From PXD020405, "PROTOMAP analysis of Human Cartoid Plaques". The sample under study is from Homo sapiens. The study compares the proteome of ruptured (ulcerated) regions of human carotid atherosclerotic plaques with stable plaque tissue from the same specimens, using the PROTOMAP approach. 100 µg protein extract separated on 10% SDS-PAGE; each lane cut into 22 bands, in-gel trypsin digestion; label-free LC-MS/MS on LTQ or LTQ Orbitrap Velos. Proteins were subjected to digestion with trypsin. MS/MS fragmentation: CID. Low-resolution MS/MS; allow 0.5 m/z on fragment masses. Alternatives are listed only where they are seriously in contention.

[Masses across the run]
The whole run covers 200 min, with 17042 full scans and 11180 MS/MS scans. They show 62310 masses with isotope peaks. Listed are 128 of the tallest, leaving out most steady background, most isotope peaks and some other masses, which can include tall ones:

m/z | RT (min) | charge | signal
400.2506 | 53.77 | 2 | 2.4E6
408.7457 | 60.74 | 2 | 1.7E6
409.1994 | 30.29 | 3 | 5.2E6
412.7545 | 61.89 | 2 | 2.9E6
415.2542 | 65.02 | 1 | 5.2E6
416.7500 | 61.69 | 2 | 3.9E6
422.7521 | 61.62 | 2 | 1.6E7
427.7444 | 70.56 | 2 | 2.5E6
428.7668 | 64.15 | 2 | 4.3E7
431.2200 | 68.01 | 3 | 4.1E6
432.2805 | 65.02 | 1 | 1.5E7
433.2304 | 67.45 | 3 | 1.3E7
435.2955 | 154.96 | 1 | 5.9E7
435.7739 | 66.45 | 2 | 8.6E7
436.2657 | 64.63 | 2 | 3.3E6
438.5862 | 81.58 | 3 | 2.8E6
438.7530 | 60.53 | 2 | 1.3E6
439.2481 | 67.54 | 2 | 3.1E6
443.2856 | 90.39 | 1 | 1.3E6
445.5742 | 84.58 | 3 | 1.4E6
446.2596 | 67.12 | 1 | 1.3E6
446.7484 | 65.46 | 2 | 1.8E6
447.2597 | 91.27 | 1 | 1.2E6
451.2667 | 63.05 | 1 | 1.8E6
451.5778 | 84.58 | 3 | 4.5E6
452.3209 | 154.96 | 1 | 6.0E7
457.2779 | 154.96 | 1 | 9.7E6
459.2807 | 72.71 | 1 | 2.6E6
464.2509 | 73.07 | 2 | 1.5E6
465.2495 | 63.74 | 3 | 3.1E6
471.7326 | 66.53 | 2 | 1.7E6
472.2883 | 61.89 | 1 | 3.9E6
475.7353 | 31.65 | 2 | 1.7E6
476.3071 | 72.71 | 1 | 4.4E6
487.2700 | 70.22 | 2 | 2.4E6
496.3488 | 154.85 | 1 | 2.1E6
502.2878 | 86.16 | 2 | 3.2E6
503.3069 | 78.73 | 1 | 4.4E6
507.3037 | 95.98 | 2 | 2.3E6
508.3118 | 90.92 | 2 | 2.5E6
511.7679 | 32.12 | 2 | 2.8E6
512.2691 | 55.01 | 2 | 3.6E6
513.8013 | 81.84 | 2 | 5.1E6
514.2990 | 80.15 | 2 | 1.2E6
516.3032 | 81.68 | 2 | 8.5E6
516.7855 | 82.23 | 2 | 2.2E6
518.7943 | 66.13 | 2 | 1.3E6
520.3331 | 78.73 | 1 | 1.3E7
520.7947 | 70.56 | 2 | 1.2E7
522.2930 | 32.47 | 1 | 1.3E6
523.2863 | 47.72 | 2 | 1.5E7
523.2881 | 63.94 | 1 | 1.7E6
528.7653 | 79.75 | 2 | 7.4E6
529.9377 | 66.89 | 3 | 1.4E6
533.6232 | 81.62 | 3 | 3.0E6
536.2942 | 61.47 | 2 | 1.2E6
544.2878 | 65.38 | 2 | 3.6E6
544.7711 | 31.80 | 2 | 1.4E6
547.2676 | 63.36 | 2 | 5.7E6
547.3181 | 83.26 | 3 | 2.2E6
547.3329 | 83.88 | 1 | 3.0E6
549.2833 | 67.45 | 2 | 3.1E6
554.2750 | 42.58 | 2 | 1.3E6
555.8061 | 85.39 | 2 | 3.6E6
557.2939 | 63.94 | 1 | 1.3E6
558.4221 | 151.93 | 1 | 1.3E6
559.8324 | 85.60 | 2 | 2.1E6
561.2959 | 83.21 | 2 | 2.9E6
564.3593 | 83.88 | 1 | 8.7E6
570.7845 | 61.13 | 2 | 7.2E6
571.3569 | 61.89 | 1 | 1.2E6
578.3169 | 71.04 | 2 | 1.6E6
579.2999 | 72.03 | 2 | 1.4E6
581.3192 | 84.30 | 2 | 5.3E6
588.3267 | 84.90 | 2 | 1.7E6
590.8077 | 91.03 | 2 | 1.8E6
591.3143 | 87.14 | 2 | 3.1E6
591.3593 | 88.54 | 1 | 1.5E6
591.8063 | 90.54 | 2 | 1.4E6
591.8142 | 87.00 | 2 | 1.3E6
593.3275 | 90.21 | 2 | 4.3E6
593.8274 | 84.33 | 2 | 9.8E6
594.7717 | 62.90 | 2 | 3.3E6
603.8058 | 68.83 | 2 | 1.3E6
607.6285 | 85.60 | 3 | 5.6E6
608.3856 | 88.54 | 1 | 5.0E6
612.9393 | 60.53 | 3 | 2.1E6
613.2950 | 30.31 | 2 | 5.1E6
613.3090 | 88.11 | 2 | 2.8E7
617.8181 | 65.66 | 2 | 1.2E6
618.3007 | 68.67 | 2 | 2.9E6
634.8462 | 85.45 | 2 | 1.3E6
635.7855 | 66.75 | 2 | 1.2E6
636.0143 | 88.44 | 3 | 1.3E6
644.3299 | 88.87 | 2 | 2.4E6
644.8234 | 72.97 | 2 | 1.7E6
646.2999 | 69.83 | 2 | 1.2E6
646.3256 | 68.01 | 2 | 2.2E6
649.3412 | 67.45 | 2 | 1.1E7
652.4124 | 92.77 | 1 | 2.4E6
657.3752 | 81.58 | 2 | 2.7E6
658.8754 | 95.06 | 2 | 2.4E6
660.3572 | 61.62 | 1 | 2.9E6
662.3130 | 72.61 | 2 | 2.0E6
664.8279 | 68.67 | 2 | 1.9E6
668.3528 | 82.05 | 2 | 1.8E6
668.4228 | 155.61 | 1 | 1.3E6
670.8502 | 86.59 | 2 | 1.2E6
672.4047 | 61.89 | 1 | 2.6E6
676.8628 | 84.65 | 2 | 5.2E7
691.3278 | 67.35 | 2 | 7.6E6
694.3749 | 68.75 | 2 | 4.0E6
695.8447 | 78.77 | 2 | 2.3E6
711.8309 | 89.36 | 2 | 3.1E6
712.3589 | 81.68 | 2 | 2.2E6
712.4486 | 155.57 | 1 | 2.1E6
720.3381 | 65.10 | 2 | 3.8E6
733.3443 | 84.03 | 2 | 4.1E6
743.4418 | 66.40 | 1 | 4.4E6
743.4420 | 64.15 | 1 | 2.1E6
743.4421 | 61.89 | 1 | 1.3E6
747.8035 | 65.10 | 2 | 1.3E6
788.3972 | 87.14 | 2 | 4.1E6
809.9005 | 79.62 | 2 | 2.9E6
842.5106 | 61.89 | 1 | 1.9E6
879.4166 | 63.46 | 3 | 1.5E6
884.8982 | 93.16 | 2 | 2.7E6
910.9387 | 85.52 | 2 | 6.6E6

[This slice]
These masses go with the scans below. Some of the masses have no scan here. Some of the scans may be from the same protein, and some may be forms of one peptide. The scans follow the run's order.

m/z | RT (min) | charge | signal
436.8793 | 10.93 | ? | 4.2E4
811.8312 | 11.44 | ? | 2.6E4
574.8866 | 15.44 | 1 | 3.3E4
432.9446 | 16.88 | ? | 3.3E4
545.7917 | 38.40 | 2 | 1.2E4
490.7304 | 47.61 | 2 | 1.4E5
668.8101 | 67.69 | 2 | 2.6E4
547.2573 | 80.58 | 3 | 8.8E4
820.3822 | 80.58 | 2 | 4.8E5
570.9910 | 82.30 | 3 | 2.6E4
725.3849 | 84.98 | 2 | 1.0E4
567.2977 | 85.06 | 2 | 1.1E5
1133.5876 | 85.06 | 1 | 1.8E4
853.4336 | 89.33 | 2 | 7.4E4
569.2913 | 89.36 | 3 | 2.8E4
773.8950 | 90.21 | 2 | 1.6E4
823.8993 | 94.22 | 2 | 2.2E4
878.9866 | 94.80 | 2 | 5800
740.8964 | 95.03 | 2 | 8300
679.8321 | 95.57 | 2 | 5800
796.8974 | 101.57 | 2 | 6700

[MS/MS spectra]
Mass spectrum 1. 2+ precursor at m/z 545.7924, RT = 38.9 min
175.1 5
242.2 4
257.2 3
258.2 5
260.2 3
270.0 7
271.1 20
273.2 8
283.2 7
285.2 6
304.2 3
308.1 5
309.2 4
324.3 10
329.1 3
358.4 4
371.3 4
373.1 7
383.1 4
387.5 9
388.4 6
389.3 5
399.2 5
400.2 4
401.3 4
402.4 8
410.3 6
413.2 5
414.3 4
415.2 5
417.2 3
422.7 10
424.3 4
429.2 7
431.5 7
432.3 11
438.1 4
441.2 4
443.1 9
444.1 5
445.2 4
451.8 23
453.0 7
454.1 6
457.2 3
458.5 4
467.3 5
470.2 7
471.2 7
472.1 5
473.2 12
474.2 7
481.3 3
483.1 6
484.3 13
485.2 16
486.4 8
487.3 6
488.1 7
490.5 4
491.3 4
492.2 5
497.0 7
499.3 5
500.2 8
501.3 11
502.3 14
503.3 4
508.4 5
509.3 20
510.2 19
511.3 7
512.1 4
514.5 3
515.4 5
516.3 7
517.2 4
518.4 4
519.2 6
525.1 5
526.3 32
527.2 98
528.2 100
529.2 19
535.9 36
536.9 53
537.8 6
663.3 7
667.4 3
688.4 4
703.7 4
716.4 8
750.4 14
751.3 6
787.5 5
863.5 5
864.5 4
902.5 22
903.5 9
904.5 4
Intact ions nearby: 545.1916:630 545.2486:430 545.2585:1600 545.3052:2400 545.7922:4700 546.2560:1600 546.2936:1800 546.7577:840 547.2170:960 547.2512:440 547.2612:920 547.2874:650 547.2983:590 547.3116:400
Candidates, best first:
1) STN(+0.98)GQTIQLK (45%)
Source protein: Osteomodulin (OMD, Q99983), if the peptide is right
Labelled peaks: 260.2: y2; 304.2: b3; 451.8: y8²⁺; 484.3: y4-NH3; 501.3: y4; 502.3: y9²⁺; 536.9: p-H2O²⁺; 787.5: y7; 902.5: y8; 903.5: y8 13C

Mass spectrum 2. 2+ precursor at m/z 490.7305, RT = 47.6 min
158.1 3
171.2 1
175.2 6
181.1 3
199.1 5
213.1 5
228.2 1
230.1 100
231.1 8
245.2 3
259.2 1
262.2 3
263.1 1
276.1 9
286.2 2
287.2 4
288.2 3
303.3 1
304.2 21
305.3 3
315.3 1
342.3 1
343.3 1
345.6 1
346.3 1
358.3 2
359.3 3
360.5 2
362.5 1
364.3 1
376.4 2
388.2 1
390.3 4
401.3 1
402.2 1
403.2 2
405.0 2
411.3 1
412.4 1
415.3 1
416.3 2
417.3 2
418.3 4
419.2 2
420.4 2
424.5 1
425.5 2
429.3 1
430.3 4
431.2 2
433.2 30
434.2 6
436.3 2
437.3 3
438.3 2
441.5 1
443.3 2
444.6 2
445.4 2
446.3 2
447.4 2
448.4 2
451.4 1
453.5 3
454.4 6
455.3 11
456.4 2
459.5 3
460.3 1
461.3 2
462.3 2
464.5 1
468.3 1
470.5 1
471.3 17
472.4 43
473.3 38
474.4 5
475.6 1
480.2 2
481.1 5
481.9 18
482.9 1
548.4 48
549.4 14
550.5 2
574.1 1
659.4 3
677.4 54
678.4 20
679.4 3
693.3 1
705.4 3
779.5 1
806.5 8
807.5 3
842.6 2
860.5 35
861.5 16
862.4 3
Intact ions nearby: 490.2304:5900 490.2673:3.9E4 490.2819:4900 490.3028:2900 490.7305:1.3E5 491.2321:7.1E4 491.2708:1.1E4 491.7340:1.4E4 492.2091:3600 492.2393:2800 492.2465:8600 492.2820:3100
Candidates, best first:
1) C(+71.04)EEPYLR (90%)
Source protein: Fibulin-5 (FBLN5, Q9UBX5)
Labelled peaks: 158.1: y1-NH3; 175.2: y1; 276.1: a2; 288.2: y2; 304.2: b2; 433.2: b3; 434.2: b3 13C; 481.9: p-H2O²⁺; 548.4: y4; 549.4: y4 13C; 659.4: y5-H2O; 677.4: y5; 678.4: y5 13C

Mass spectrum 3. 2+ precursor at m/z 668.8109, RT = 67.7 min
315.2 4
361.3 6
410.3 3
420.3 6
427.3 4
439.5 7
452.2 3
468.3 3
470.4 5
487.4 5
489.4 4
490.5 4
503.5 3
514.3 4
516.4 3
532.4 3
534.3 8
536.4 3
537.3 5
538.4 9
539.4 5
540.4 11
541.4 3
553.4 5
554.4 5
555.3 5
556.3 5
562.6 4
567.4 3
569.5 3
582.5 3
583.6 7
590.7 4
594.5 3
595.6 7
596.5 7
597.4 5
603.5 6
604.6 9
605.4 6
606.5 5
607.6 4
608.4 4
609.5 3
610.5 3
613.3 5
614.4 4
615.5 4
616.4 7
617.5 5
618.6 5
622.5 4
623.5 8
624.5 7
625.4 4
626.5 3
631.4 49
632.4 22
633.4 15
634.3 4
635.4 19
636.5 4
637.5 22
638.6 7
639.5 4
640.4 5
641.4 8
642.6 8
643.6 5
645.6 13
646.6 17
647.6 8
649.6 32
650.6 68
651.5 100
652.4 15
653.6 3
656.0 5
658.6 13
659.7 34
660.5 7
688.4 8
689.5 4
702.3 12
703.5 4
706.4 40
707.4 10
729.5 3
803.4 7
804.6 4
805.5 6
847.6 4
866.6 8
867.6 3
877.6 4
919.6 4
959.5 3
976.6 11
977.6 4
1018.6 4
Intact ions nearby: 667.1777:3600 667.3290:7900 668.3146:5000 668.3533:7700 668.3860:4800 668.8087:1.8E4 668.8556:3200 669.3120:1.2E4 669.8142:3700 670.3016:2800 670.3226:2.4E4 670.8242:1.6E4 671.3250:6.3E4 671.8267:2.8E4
Candidates, best first:
1) (+27.99)-QGFGNVATNTDGK (90%)
Source protein: Fibrinogen beta chain (FGB, P02675)
Labelled peaks: 361.3: b3; 420.3: y4; 514.3: b5-H2O; 516.4: y5-H2O; 532.4: b5; 534.3: y5; 613.3: b6-H2O; 631.4: b6; 632.4: b6 13C; 635.4: y6; 636.5: y6 13C; 659.7: p-H2O²⁺; 688.4: y7-H2O; 702.3: b7; 703.5: b7 13C; 706.4: y7; 707.4: y7 13C; 803.4: b8; 804.6: b8 13C; 805.5: y8; 959.5: y10-NH3; 976.6: y10; 977.6: y10 13C; 1018.6: b10

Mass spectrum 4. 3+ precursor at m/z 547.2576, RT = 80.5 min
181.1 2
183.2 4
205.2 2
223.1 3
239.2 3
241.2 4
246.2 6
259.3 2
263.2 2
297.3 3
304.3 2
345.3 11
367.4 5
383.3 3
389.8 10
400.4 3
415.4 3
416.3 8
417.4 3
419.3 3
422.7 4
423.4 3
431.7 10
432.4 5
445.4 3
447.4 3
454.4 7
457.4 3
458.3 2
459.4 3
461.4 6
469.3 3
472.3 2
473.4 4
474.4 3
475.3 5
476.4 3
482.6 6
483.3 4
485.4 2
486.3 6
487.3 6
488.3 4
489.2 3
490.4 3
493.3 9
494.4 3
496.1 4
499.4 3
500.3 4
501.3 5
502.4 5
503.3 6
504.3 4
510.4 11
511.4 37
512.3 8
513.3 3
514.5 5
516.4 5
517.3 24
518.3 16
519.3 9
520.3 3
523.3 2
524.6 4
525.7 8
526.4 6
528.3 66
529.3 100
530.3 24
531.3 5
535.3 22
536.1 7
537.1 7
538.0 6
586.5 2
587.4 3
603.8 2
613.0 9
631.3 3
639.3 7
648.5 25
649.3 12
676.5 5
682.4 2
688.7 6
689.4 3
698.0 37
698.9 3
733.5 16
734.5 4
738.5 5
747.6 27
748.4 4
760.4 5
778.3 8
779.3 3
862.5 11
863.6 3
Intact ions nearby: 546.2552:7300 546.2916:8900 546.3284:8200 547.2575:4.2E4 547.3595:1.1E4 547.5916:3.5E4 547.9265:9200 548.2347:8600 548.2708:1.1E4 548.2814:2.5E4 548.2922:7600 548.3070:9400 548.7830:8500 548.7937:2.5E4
Candidates, best first:
1) EM(+15.99)SGDLEEGM(+15.99)LAVVK (99%)
Source protein: Annexin A11 (ANXA11, P50995)
Labelled peaks: 246.2: y2; 345.3: y3; 389.8: b7²⁺; 416.3: y4; 417.4: y4 13C; 431.7: y8²⁺; 511.4: y5-H2O; 512.3: y5-H2O 13C; 529.3: y5; 530.3: y5 13C; 613.0: b11²⁺; 648.5: b12²⁺; 676.5: y6; 698.0: b13²⁺; 733.5: y7; 734.5: y7 13C; 747.6: b14²⁺ or y14-NH3²⁺; 778.3: b7; 779.3: b7 13C; 862.5: y8; 863.6: y8 13C

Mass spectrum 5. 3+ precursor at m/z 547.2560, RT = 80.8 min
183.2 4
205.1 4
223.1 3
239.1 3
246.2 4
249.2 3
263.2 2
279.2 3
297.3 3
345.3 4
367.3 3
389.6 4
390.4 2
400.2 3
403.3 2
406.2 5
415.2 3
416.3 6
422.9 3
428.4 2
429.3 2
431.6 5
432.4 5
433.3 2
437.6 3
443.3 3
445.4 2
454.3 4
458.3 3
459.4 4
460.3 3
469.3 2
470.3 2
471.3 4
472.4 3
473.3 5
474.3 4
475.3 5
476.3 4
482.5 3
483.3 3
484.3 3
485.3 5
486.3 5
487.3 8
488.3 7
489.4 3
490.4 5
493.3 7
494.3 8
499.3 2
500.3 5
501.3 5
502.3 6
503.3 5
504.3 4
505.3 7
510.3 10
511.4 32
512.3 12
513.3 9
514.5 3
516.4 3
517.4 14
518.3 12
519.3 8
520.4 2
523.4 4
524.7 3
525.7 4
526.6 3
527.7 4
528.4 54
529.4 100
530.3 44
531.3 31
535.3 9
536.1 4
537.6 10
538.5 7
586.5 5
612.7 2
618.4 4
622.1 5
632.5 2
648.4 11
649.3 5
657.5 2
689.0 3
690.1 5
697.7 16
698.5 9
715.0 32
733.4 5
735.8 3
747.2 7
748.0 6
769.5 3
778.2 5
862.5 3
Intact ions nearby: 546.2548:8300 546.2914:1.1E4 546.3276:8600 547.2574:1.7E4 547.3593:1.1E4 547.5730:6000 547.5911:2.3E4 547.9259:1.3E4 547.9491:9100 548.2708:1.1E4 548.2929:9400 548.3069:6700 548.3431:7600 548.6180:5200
Same precursor as scan 4 and at about the same time. The peaks in common include that scan's b12²⁺, b13²⁺, y2, y3, y4, y5, y7 and y8.
Candidates, best first:
1) EM(+15.99)SGDLEEGM(+15.99)LAVVK (98%)
Source protein: Annexin A11 (ANXA11, P50995)
Labelled peaks: 246.2: y2; 345.3: y3; 416.3: y4; 511.4: y5-H2O; 512.3: y5-H2O 13C; 529.4: y5; 530.3: y5 13C; 648.4: b12²⁺; 697.7: b13²⁺; 733.4: y7; 778.2: b7; 862.5: y8

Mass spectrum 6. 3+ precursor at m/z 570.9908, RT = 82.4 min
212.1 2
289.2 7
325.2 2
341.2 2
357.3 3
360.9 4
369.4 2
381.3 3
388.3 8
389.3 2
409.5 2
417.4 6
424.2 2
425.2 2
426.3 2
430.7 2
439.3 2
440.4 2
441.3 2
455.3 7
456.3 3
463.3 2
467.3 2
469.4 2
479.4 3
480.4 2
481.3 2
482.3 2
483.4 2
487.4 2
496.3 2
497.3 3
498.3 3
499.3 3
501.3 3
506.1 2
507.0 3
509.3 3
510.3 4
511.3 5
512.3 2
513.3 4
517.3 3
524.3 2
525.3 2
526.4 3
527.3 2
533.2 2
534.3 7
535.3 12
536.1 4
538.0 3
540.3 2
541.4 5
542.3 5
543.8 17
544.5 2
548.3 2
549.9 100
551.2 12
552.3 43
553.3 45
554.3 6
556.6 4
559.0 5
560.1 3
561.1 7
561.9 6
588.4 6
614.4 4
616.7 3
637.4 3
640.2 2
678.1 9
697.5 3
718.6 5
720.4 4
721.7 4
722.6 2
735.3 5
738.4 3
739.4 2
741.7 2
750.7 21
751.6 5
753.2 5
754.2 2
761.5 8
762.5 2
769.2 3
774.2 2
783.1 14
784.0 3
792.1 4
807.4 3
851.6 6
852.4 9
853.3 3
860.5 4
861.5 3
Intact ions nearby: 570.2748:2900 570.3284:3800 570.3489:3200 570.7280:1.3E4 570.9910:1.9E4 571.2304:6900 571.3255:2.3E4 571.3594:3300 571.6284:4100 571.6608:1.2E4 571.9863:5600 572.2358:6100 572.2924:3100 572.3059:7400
Candidates, best first:
1) QT(-18.01)GPISATLVM(+15.99)TRPIK (70%)
2) QTGPIS(-18.01)ATLVM(+15.99)TRPIK (15%)
Source protein: Fibulin-5 (FBLN5, Q9UBX5)
Labelled peaks for the leading candidate: 212.1: b2; 357.3: y3; 513.3: y4; 614.4: y5; 637.4: b7; 678.1: b13²⁺; 738.4: b8; 739.4: b8 13C; 750.7: y14²⁺; 761.5: y6; 762.5: y6 13C; 783.1: b15²⁺ or y15-H2O²⁺; 860.5: y7

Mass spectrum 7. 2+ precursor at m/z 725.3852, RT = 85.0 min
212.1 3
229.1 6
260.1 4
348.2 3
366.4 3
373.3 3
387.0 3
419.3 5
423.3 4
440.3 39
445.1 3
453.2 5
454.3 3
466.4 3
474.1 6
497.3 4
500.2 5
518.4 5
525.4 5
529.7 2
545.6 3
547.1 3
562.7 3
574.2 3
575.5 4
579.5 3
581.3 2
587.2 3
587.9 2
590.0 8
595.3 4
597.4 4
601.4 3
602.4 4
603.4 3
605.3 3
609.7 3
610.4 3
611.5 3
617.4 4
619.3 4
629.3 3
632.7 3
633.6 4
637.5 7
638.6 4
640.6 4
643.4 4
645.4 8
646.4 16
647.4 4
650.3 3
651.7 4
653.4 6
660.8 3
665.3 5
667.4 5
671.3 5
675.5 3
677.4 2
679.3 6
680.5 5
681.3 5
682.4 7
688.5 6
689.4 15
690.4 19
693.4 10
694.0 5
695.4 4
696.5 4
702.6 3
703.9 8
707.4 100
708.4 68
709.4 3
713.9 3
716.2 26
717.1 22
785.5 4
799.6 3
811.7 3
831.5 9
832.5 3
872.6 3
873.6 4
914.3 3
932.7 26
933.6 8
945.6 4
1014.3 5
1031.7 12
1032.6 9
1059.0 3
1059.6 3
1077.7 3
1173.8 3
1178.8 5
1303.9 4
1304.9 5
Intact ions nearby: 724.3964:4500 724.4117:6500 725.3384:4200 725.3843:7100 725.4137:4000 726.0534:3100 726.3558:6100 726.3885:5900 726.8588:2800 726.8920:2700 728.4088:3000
Candidates, best first:
1) ASLM(+15.99)VTNDGATILK (99%)
Source protein: T-complex protein 1 subunit beta (CCT2, P78371)
Labelled peaks: 260.1: y2; 373.3: y3; 419.3: b4; 500.2: b5-H2O; 518.4: b5; 590.0: y11²⁺; 601.4: b6-H2O; 602.4: y6; 619.3: b6; 646.4: y12²⁺; 831.5: y8; 832.5: y8 13C; 932.7: y9; 933.6: y9 13C; 1031.7: y10; 1032.6: y10 13C; 1178.8: y11

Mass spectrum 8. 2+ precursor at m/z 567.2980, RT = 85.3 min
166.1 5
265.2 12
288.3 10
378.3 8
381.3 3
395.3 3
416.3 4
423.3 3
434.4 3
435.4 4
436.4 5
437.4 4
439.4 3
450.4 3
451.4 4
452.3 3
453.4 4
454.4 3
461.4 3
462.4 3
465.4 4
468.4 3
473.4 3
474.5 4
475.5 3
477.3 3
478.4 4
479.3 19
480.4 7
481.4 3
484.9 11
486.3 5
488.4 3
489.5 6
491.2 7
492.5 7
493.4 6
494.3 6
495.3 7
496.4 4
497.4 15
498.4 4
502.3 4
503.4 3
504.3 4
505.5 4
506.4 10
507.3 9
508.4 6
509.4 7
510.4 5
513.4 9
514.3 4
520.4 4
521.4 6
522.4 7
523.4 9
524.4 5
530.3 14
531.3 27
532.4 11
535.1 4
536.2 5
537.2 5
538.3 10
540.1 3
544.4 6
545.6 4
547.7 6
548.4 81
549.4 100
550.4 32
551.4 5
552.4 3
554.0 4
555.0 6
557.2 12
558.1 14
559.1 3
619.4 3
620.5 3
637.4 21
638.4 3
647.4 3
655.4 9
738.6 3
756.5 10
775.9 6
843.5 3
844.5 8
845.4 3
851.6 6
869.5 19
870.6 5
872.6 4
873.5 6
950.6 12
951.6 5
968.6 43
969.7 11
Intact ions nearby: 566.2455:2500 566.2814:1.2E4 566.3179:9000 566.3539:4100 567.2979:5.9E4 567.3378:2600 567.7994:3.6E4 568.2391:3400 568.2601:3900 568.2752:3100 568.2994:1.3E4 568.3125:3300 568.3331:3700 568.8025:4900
Candidates, best first:
1) QTGPISATLVM(+15.99) (99%)
Source protein: Fibulin-5 (FBLN5, Q9UBX5)
Labelled peaks: 166.1: y1; 265.2: y2; 378.3: y3; 479.3: y4; 497.4: b5; 498.4: b5 13C; 550.4: y5; 551.4: y5 13C; 619.4: y6-H2O; 637.4: y6; 655.4: b7; 756.5: b8; 851.6: b9-H2O; 869.5: b9; 870.6: b9 13C; 950.6: b10-H2O; 968.6: b10; 969.7: b10 13C

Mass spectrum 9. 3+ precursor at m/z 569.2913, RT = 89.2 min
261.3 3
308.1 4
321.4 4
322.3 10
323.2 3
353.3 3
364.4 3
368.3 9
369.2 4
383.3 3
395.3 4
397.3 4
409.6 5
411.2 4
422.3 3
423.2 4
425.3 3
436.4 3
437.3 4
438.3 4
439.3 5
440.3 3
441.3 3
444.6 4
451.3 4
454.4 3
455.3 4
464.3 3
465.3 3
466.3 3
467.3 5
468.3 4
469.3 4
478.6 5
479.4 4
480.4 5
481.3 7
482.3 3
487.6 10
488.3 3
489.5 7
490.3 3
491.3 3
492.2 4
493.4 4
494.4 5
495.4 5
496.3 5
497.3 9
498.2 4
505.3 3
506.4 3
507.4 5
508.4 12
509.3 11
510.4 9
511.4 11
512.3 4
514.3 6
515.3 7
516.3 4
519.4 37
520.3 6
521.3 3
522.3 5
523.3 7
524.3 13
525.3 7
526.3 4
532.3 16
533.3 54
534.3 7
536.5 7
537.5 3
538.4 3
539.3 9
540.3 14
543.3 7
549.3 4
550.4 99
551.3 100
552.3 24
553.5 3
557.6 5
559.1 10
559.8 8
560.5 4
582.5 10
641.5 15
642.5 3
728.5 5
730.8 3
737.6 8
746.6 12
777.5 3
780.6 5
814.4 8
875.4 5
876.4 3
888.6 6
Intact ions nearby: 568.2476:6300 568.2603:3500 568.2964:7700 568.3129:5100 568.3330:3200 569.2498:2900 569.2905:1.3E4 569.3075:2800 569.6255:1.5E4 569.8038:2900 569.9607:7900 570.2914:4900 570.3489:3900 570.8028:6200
Candidates, best first:
1) TIQAEFQC(+57.02)SPGQIVK (90%)
Source protein: CCN family member 3 (CCN3, P48745)
Labelled peaks: 524.3: b9-H2O²⁺; 533.3: b9²⁺; 543.3: b5; 582.5: y10²⁺; 641.5: y6; 642.5: y6 13C; 728.5: y7; 746.6: y13²⁺

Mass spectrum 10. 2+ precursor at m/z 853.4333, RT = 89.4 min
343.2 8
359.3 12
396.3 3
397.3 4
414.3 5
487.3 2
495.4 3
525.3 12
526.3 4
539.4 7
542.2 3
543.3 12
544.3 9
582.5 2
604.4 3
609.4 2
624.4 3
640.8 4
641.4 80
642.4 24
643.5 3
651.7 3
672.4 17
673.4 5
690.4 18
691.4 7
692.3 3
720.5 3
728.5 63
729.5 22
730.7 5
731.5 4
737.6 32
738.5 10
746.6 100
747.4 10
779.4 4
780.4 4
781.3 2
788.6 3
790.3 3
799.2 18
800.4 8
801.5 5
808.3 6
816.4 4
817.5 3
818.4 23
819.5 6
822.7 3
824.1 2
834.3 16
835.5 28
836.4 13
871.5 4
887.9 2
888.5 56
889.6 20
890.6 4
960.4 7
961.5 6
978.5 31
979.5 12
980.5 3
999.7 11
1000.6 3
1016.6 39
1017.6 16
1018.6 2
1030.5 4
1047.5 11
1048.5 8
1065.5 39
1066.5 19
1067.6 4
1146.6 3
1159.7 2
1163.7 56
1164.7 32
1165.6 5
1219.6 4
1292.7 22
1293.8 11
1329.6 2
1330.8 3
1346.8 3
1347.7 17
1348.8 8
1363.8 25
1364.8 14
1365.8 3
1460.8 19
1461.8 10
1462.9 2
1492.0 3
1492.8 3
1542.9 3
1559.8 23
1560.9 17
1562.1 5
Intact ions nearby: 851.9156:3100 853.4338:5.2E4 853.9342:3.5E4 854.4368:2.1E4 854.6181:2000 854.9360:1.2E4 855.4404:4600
Same neutral mass as scan 9, in a different charge state and at about the same time. Shared peaks include that scan's b5, y6, y7 and y13²⁺.
Candidates, best first:
1) TIQAEFQC(+57.02)SPGQIVK (99%)
Source protein: CCN family member 3 (CCN3, P48745)
Labelled peaks: 343.2: b3; 359.3: y3; 396.3: b4-H2O; 397.3: b4-NH3; 414.3: b4; 487.3: y4; 525.3: b5-H2O; 543.3: b5; 624.4: y6-NH3; 641.4: y6; 642.4: y6 13C; 672.4: b6-H2O; 690.4: b6; 691.4: b6 13C; 728.5: y7; 729.5: y7 13C; 737.6: y13-H2O²⁺; 746.6: y13²⁺; 818.4: b7; 819.5: b7 13C; 871.5: y8-NH3; 888.5: y8; 889.6: y8 13C; 960.4: b8-H2O; 978.5: b8; 979.5: b8 13C; 1016.6: y9; 1017.6: y9 13C; 1047.5: b9-H2O; 1065.5: b9; 1066.5: b9 13C; 1146.6: y10-NH3; 1163.7: y10; 1164.7: y10 13C; 1219.6: b11; 1292.7: y11; 1293.8: y11 13C; 1329.6: b12-H2O; 1347.7: b12; 1348.8: b12 13C; 1363.8: y12; 1364.8: y12 13C; 1460.8: b13; 1461.8: b13 13C; 1559.8: b14; 1560.9: b14 13C

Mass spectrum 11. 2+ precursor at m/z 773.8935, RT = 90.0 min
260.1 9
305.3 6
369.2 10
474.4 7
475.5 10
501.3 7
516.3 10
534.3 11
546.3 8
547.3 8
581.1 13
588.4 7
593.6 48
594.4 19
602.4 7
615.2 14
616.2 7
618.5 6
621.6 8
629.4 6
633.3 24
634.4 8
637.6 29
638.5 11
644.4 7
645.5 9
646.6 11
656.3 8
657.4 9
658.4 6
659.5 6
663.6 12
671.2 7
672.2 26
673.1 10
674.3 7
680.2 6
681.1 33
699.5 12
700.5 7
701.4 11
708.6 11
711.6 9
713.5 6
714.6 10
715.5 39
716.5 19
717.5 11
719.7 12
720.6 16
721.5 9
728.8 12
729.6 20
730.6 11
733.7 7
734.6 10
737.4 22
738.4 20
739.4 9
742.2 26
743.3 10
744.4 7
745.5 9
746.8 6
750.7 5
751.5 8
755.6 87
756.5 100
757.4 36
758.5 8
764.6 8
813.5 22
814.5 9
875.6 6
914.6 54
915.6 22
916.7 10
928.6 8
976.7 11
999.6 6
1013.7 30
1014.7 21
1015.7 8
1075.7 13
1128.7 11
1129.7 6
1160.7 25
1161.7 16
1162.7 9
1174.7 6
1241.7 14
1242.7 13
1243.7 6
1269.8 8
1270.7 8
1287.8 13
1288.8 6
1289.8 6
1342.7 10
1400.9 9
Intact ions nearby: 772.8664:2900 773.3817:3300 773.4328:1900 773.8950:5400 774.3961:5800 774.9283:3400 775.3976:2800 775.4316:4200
Candidates, best first:
1) DASLM(+15.99)VTND(-18.01)GATILK (75%)
2) DASLM(+15.99)VT(-18.01)NDGATILK (10%)
Source protein: T-complex protein 1 subunit beta (CCT2, P78371)
Labelled peaks for the leading candidate: 260.1: y2; 369.2: b4-H2O; 474.4: y4; 516.3: b5-H2O; 534.3: b5; 581.1: y11²⁺; 602.4: y6; 633.3: b6; 634.4: b6 13C; 637.6: y12²⁺; 681.1: y13²⁺; 699.5: y7; 700.5: y7 13C; 734.6: b7; 813.5: y8; 814.5: y8 13C; 914.6: y9; 915.6: y9 13C; 928.6: b9-NH3; 1013.7: y10; 1014.7: y10 13C; 1160.7: y11; 1161.7: y11 13C; 1269.8: b13-H2O; 1287.8: b13; 1288.8: b13 13C; 1342.7: y13-H2O

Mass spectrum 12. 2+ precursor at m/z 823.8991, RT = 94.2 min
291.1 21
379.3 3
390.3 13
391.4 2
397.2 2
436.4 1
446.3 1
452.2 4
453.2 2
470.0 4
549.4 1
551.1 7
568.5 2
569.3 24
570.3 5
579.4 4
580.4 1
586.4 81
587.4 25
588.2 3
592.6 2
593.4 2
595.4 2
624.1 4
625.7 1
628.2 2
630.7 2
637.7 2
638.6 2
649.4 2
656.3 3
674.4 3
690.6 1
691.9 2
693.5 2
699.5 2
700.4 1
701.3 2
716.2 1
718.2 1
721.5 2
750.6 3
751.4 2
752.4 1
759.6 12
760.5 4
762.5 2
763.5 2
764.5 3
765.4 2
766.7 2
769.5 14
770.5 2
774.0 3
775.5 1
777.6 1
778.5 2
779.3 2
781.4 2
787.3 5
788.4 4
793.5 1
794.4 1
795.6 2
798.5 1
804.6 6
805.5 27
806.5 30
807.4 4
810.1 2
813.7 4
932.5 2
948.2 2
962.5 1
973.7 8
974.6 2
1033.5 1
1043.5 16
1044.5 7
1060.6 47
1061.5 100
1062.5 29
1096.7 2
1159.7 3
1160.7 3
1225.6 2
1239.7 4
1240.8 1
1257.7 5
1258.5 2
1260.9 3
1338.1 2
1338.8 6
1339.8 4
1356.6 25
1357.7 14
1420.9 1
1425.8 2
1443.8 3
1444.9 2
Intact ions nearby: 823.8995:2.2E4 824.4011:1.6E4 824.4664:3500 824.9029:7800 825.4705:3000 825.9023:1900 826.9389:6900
Candidates, best first:
1) (+27.99)-TPC(+57.02)TVSC(+57.02)NIPVVSGK (90%)
Source protein: Fibrinogen beta chain (FGB, P02675)
Labelled peaks: 291.1: y3; 390.3: y4; 391.4: y4 13C; 569.3: b5-H2O; 570.3: b5-H2O 13C; 586.4: y6; 656.3: b6-H2O; 674.4: b6; 759.6: y14²⁺; 795.6: y8-H2O; 813.7: y8; 973.7: y9; 974.6: y9 13C; 1043.5: b9-H2O; 1060.6: y10; 1061.5: b9; 1062.5: b9 13C; 1159.7: y11; 1160.7: y11 13C; 1239.7: b11-H2O; 1240.8: b11-H2O 13C; 1257.7: b11; 1258.5: b11 13C; 1260.9: y12; 1338.8: b12-H2O; 1356.6: b12; 1357.7: b12 13C; 1443.8: b13; 1444.9: b13 13C

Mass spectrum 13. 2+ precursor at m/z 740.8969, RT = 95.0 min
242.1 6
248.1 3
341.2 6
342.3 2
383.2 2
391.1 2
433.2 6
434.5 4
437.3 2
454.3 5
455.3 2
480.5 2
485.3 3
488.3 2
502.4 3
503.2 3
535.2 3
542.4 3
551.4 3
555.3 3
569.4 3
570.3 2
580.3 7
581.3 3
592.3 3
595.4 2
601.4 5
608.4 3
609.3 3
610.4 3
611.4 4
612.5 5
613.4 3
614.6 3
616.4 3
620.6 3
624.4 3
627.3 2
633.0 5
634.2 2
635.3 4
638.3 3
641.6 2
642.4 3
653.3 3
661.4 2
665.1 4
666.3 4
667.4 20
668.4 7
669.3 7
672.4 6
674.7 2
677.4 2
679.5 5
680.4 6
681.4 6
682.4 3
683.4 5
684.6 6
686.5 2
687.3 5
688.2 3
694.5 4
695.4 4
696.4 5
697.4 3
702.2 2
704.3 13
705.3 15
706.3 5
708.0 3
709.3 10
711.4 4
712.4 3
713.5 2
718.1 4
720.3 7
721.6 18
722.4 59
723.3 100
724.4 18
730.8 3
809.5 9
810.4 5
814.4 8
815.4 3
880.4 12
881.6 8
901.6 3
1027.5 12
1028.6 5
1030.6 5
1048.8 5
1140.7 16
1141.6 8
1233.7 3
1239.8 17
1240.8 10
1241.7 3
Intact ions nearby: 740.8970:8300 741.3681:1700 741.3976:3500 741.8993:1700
Candidates, best first:
1) IQVLM(+15.99)AAASFGQTK (99%)
Source protein: Platelet-activating factor acetylhydrolase (PLA2G7, Q13093)
Labelled peaks: 242.1: b2; 248.1: y2; 341.2: b3; 433.2: y4; 437.3: b4-NH3; 454.3: b4; 580.3: y5; 581.3: y5 13C; 601.4: b5; 667.4: y6; 668.4: y6 13C; 672.4: b6; 809.5: y8; 810.4: y8 13C; 814.4: b8; 815.4: b8 13C; 880.4: y9; 881.6: y9 13C; 1027.5: y10; 1028.6: y10 13C; 1030.6: b10-H2O; 1140.7: y11; 1141.6: y11 13C; 1233.7: b12; 1239.8: y12; 1240.8: y12 13C

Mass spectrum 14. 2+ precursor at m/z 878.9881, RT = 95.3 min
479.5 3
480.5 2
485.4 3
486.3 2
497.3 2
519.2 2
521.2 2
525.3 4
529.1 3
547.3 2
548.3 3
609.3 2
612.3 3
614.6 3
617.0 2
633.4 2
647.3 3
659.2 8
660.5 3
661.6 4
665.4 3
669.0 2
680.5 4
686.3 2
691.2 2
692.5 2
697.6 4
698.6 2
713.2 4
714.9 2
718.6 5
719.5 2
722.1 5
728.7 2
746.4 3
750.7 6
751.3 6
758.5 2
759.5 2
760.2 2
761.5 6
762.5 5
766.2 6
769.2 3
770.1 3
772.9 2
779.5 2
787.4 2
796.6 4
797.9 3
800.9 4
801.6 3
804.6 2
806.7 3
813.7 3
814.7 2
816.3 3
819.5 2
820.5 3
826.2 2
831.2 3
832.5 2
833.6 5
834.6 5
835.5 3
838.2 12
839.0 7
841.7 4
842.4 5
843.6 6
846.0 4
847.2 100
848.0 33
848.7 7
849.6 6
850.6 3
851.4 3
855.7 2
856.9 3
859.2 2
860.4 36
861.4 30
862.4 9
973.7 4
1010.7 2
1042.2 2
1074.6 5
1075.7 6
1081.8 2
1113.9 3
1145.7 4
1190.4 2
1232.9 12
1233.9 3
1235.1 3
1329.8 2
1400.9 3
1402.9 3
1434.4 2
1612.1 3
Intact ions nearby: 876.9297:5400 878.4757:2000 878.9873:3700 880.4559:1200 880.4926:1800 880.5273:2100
Candidates, best first:
1) (+27.99)-QTGPISATLVM(+15.99)TRPIK (85%)
Source protein: Fibulin-5 (FBLN5, Q9UBX5)
Labelled peaks: 497.3: a5; 525.3: b5; 612.3: b6; 665.4: b7-H2O; 761.5: y6; 860.4: y7; 973.7: y8; 1074.6: y9; 1145.7: y10; 1232.9: y11; 1233.9: y11 13C

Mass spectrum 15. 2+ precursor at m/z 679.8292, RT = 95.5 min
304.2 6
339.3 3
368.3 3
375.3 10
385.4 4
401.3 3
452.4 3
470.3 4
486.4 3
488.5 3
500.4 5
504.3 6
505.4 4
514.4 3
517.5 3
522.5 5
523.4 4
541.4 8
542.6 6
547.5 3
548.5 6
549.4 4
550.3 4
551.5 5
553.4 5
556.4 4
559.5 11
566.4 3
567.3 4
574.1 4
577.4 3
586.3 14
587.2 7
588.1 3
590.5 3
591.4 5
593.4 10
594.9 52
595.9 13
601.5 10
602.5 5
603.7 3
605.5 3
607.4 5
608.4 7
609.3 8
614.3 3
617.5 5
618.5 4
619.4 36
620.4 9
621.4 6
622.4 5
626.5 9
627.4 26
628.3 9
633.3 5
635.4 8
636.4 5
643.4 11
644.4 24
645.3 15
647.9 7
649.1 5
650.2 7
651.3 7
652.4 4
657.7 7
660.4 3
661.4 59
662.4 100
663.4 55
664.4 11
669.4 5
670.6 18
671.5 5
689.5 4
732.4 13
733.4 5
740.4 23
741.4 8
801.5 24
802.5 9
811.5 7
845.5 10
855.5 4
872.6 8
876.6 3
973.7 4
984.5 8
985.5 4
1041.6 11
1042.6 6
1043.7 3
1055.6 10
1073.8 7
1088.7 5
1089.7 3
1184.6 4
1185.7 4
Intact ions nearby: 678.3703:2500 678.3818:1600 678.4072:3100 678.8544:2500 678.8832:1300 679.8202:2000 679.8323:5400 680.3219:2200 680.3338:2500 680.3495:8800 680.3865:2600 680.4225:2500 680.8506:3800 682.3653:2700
Candidates, best first:
1) (+27.99)-GATQQILDEAER (85%)
Source protein: T-complex protein 1 subunit beta (CCT2, P78371)
Labelled peaks: 304.2: y2; 368.3: b4-H2O; 375.3: y3; 504.3: y4; 514.4: b5; 609.3: b6-H2O; 619.4: y5; 620.4: y5 13C; 627.4: b6; 628.3: b6 13C; 732.4: y6; 733.4: y6 13C; 740.4: b7; 741.4: b7 13C; 845.5: y7; 855.5: b8; 984.5: b9; 985.5: b9 13C; 1055.6: b10

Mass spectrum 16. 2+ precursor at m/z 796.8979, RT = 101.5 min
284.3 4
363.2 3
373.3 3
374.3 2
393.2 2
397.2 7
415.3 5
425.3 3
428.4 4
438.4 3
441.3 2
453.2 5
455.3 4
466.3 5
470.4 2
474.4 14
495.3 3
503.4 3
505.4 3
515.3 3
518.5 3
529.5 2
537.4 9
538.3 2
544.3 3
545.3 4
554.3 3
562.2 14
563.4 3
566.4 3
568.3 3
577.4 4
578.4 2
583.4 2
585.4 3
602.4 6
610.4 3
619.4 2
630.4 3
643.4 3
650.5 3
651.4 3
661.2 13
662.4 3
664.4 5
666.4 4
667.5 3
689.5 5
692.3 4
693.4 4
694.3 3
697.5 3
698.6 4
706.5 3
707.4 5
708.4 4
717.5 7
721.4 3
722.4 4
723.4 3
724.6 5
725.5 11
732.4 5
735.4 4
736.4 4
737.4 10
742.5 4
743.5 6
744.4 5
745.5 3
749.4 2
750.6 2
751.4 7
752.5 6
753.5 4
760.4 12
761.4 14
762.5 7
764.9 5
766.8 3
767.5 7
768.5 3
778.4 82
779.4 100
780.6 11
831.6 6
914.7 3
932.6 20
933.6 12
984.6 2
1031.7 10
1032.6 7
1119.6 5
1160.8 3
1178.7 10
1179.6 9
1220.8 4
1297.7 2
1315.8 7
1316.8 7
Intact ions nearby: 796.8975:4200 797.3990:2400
Relative to scan 7, this peptide measures about 143.03 Da heavier. Recurring here: that scan's y3, y6, y8, y9, y10 and y11. Shifted by that mass: that scan's b4 to 562.2 (b5 here), b5 to 661.2 (b6 here).
Candidates, best first:
1) (+27.99)-DASLM(+15.99)VTNDGATILK (85%)
Source protein: T-complex protein 1 subunit beta (CCT2, P78371)
Labelled peaks: 284.3: b3-H2O; 373.3: y3; 397.2: b4-H2O; 415.3: b4; 474.4: y4; 544.3: b5-H2O; 562.2: b5; 563.4: b5 13C; 585.4: y6-NH3; 602.4: y6; 643.4: b6-H2O; 661.2: b6; 717.5: y7; 725.5: y14²⁺; 831.6: y8; 932.6: y9; 933.6: y9 13C; 1031.7: y10; 1032.6: y10 13C; 1119.6: b11; 1178.7: y11; 1179.6: y11 13C

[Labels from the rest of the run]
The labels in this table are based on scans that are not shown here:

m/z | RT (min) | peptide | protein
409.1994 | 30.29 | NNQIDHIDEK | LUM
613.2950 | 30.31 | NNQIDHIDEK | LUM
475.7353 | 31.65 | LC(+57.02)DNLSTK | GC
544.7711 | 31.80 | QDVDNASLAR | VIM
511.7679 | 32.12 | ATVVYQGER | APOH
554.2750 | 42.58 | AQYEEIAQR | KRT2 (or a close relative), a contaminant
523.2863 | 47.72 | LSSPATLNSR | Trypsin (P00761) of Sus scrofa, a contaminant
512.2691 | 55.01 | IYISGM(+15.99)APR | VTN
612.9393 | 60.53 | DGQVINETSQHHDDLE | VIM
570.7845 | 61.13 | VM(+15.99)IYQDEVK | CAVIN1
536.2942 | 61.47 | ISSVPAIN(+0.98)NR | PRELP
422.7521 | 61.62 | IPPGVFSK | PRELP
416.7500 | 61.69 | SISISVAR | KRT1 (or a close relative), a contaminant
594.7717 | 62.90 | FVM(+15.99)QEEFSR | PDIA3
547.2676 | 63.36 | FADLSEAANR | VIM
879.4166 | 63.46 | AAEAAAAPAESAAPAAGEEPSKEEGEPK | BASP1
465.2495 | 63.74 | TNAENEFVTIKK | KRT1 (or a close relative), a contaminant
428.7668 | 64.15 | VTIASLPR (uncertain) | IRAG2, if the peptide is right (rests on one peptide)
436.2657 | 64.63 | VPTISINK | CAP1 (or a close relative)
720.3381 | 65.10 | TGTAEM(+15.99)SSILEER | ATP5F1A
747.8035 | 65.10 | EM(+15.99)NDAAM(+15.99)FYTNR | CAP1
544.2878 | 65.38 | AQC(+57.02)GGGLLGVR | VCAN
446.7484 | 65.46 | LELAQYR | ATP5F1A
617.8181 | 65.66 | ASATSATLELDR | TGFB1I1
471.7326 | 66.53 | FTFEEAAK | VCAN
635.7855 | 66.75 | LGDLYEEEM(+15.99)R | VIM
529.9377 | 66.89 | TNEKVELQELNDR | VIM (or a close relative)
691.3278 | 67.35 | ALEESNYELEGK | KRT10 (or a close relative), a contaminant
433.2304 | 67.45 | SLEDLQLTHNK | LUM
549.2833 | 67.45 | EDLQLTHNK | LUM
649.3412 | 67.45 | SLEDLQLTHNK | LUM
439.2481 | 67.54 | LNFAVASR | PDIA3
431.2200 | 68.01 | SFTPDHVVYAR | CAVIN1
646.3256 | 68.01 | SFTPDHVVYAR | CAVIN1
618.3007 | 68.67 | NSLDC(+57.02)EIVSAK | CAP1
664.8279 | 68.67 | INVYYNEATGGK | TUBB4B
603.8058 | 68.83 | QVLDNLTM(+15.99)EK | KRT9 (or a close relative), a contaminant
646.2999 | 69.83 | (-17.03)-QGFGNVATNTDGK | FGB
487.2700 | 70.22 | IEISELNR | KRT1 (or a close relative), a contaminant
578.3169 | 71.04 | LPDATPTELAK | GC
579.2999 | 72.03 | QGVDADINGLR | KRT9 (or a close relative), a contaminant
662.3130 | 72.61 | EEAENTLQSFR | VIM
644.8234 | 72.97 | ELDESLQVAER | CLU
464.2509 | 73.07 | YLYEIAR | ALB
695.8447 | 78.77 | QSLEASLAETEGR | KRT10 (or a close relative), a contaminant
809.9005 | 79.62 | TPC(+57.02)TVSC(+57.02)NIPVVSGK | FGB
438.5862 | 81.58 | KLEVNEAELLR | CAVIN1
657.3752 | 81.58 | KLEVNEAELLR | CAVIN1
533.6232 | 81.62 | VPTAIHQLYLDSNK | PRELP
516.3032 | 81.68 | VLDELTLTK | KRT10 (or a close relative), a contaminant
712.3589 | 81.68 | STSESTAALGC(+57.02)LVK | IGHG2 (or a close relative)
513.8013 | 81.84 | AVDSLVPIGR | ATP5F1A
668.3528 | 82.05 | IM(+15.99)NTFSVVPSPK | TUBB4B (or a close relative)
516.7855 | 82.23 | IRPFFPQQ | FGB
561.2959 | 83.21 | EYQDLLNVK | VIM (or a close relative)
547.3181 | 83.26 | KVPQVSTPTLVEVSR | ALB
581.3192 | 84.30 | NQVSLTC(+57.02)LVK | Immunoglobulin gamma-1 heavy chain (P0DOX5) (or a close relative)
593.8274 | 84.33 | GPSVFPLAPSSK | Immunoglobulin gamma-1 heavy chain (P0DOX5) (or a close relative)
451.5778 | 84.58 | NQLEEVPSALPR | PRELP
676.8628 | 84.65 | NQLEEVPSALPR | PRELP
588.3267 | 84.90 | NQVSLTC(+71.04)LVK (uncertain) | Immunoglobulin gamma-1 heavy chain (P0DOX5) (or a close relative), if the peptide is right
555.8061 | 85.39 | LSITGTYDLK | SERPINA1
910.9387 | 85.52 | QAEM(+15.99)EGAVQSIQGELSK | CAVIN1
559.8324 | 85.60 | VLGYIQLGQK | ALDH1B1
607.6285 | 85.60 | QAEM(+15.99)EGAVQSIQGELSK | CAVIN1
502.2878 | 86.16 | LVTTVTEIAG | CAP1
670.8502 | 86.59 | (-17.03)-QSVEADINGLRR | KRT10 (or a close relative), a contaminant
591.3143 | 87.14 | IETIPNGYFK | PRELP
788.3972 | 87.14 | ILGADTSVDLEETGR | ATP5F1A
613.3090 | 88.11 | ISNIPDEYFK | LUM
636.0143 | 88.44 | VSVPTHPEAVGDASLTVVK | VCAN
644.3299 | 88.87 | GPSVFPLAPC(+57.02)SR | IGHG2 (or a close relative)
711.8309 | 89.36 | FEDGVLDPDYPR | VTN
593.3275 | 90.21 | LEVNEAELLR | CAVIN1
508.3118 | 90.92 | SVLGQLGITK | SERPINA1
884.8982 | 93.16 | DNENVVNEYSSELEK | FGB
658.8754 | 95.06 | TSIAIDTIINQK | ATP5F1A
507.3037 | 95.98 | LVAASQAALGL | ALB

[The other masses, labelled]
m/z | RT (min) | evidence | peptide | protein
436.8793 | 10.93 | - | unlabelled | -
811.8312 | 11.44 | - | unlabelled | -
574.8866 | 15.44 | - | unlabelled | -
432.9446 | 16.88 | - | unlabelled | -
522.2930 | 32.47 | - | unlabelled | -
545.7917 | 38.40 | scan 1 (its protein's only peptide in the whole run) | STN(+0.98)GQTIQLK (only a guess) | OMD, if the peptide is right (rests on one peptide)
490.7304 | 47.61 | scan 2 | C(+71.04)EEPYLR | FBLN5
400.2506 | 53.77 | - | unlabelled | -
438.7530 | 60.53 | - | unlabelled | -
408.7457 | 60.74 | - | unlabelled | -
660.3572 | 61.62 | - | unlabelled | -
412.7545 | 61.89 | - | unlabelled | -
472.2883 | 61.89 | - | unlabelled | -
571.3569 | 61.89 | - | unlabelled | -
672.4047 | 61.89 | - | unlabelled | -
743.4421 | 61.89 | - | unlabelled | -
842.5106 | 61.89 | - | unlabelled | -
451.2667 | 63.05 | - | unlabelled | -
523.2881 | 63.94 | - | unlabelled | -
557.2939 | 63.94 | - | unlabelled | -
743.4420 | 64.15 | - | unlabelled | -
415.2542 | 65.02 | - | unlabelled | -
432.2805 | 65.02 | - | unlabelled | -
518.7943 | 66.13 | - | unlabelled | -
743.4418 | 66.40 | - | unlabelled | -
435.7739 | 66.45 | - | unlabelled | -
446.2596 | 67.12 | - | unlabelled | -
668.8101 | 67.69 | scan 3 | (+27.99)-QGFGNVATNTDGK | FGB
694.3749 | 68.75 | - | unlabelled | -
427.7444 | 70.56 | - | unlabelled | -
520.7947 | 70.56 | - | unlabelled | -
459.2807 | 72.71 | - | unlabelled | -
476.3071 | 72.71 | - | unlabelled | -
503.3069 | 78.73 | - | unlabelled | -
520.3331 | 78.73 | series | probably an ethoxylated polymer, one of a series 44.026 Da apart in neutral mass | -
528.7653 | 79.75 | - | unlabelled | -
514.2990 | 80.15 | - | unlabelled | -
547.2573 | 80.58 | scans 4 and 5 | EM(+15.99)SGDLEEGM(+15.99)LAVVK | ANXA11
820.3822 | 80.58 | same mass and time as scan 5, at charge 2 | EM(+15.99)SGDLEEGM(+15.99)LAVVK | ANXA11
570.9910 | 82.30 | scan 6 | QT(-18.01)GPISATLVM(+15.99)TRPIK (site uncertain) | FBLN5
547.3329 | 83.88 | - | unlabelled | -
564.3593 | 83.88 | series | probably an ethoxylated polymer, one of a series 44.026 Da apart in neutral mass | -
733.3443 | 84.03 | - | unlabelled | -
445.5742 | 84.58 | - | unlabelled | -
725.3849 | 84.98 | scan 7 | ASLM(+15.99)VTNDGATILK | CCT2
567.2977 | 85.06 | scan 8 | QTGPISATLVM(+15.99) | FBLN5
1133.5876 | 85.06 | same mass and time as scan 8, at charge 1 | QTGPISATLVM(+15.99) | FBLN5
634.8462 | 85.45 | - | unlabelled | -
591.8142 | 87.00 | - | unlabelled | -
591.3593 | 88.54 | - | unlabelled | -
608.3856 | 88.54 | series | probably an ethoxylated polymer, one of a series 44.026 Da apart in neutral mass | -
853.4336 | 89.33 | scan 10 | TIQAEFQC(+57.02)SPGQIVK | CCN3
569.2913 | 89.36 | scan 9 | TIQAEFQC(+57.02)SPGQIVK | CCN3
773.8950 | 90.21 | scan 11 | DASLM(+15.99)VTND(-18.01)GATILK (site uncertain) | CCT2
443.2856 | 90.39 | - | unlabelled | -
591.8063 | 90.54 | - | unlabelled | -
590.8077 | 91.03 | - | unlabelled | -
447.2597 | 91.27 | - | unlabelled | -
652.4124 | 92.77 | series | probably an ethoxylated polymer, one of a series 44.026 Da apart in neutral mass | -
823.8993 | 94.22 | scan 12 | (+27.99)-TPC(+57.02)TVSC(+57.02)NIPVVSGK | FGB
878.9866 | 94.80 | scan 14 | (+27.99)-QTGPISATLVM(+15.99)TRPIK | FBLN5
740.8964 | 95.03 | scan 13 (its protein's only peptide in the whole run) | IQVLM(+15.99)AAASFGQTK | PLA2G7 (rests on one peptide)
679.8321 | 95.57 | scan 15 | (+27.99)-GATQQILDEAER | CCT2
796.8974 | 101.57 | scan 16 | (+27.99)-DASLM(+15.99)VTNDGATILK | CCT2
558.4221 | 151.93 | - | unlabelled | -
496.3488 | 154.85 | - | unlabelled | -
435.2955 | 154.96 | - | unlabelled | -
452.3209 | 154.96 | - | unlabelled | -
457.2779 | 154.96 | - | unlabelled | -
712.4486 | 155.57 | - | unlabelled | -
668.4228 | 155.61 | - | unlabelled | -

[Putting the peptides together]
- Scans 2, 6, 8 and 14: 3 peptides of Fibulin-5 (FBLN5, Q9UBX5). These scans cover residues 320-326 and 396-411 of its 448 residues.
- Scans 3 and 12: 2 peptides of Fibrinogen beta chain (FGB, P02675). These scans cover residues 225-239 and 301-313 of its 491 residues.
- Scans 7, 11, 15 and 16: 3 peptides of T-complex protein 1 subunit beta (CCT2, P78371). These scans cover residues 58-72 and 377-388 of its 535 residues.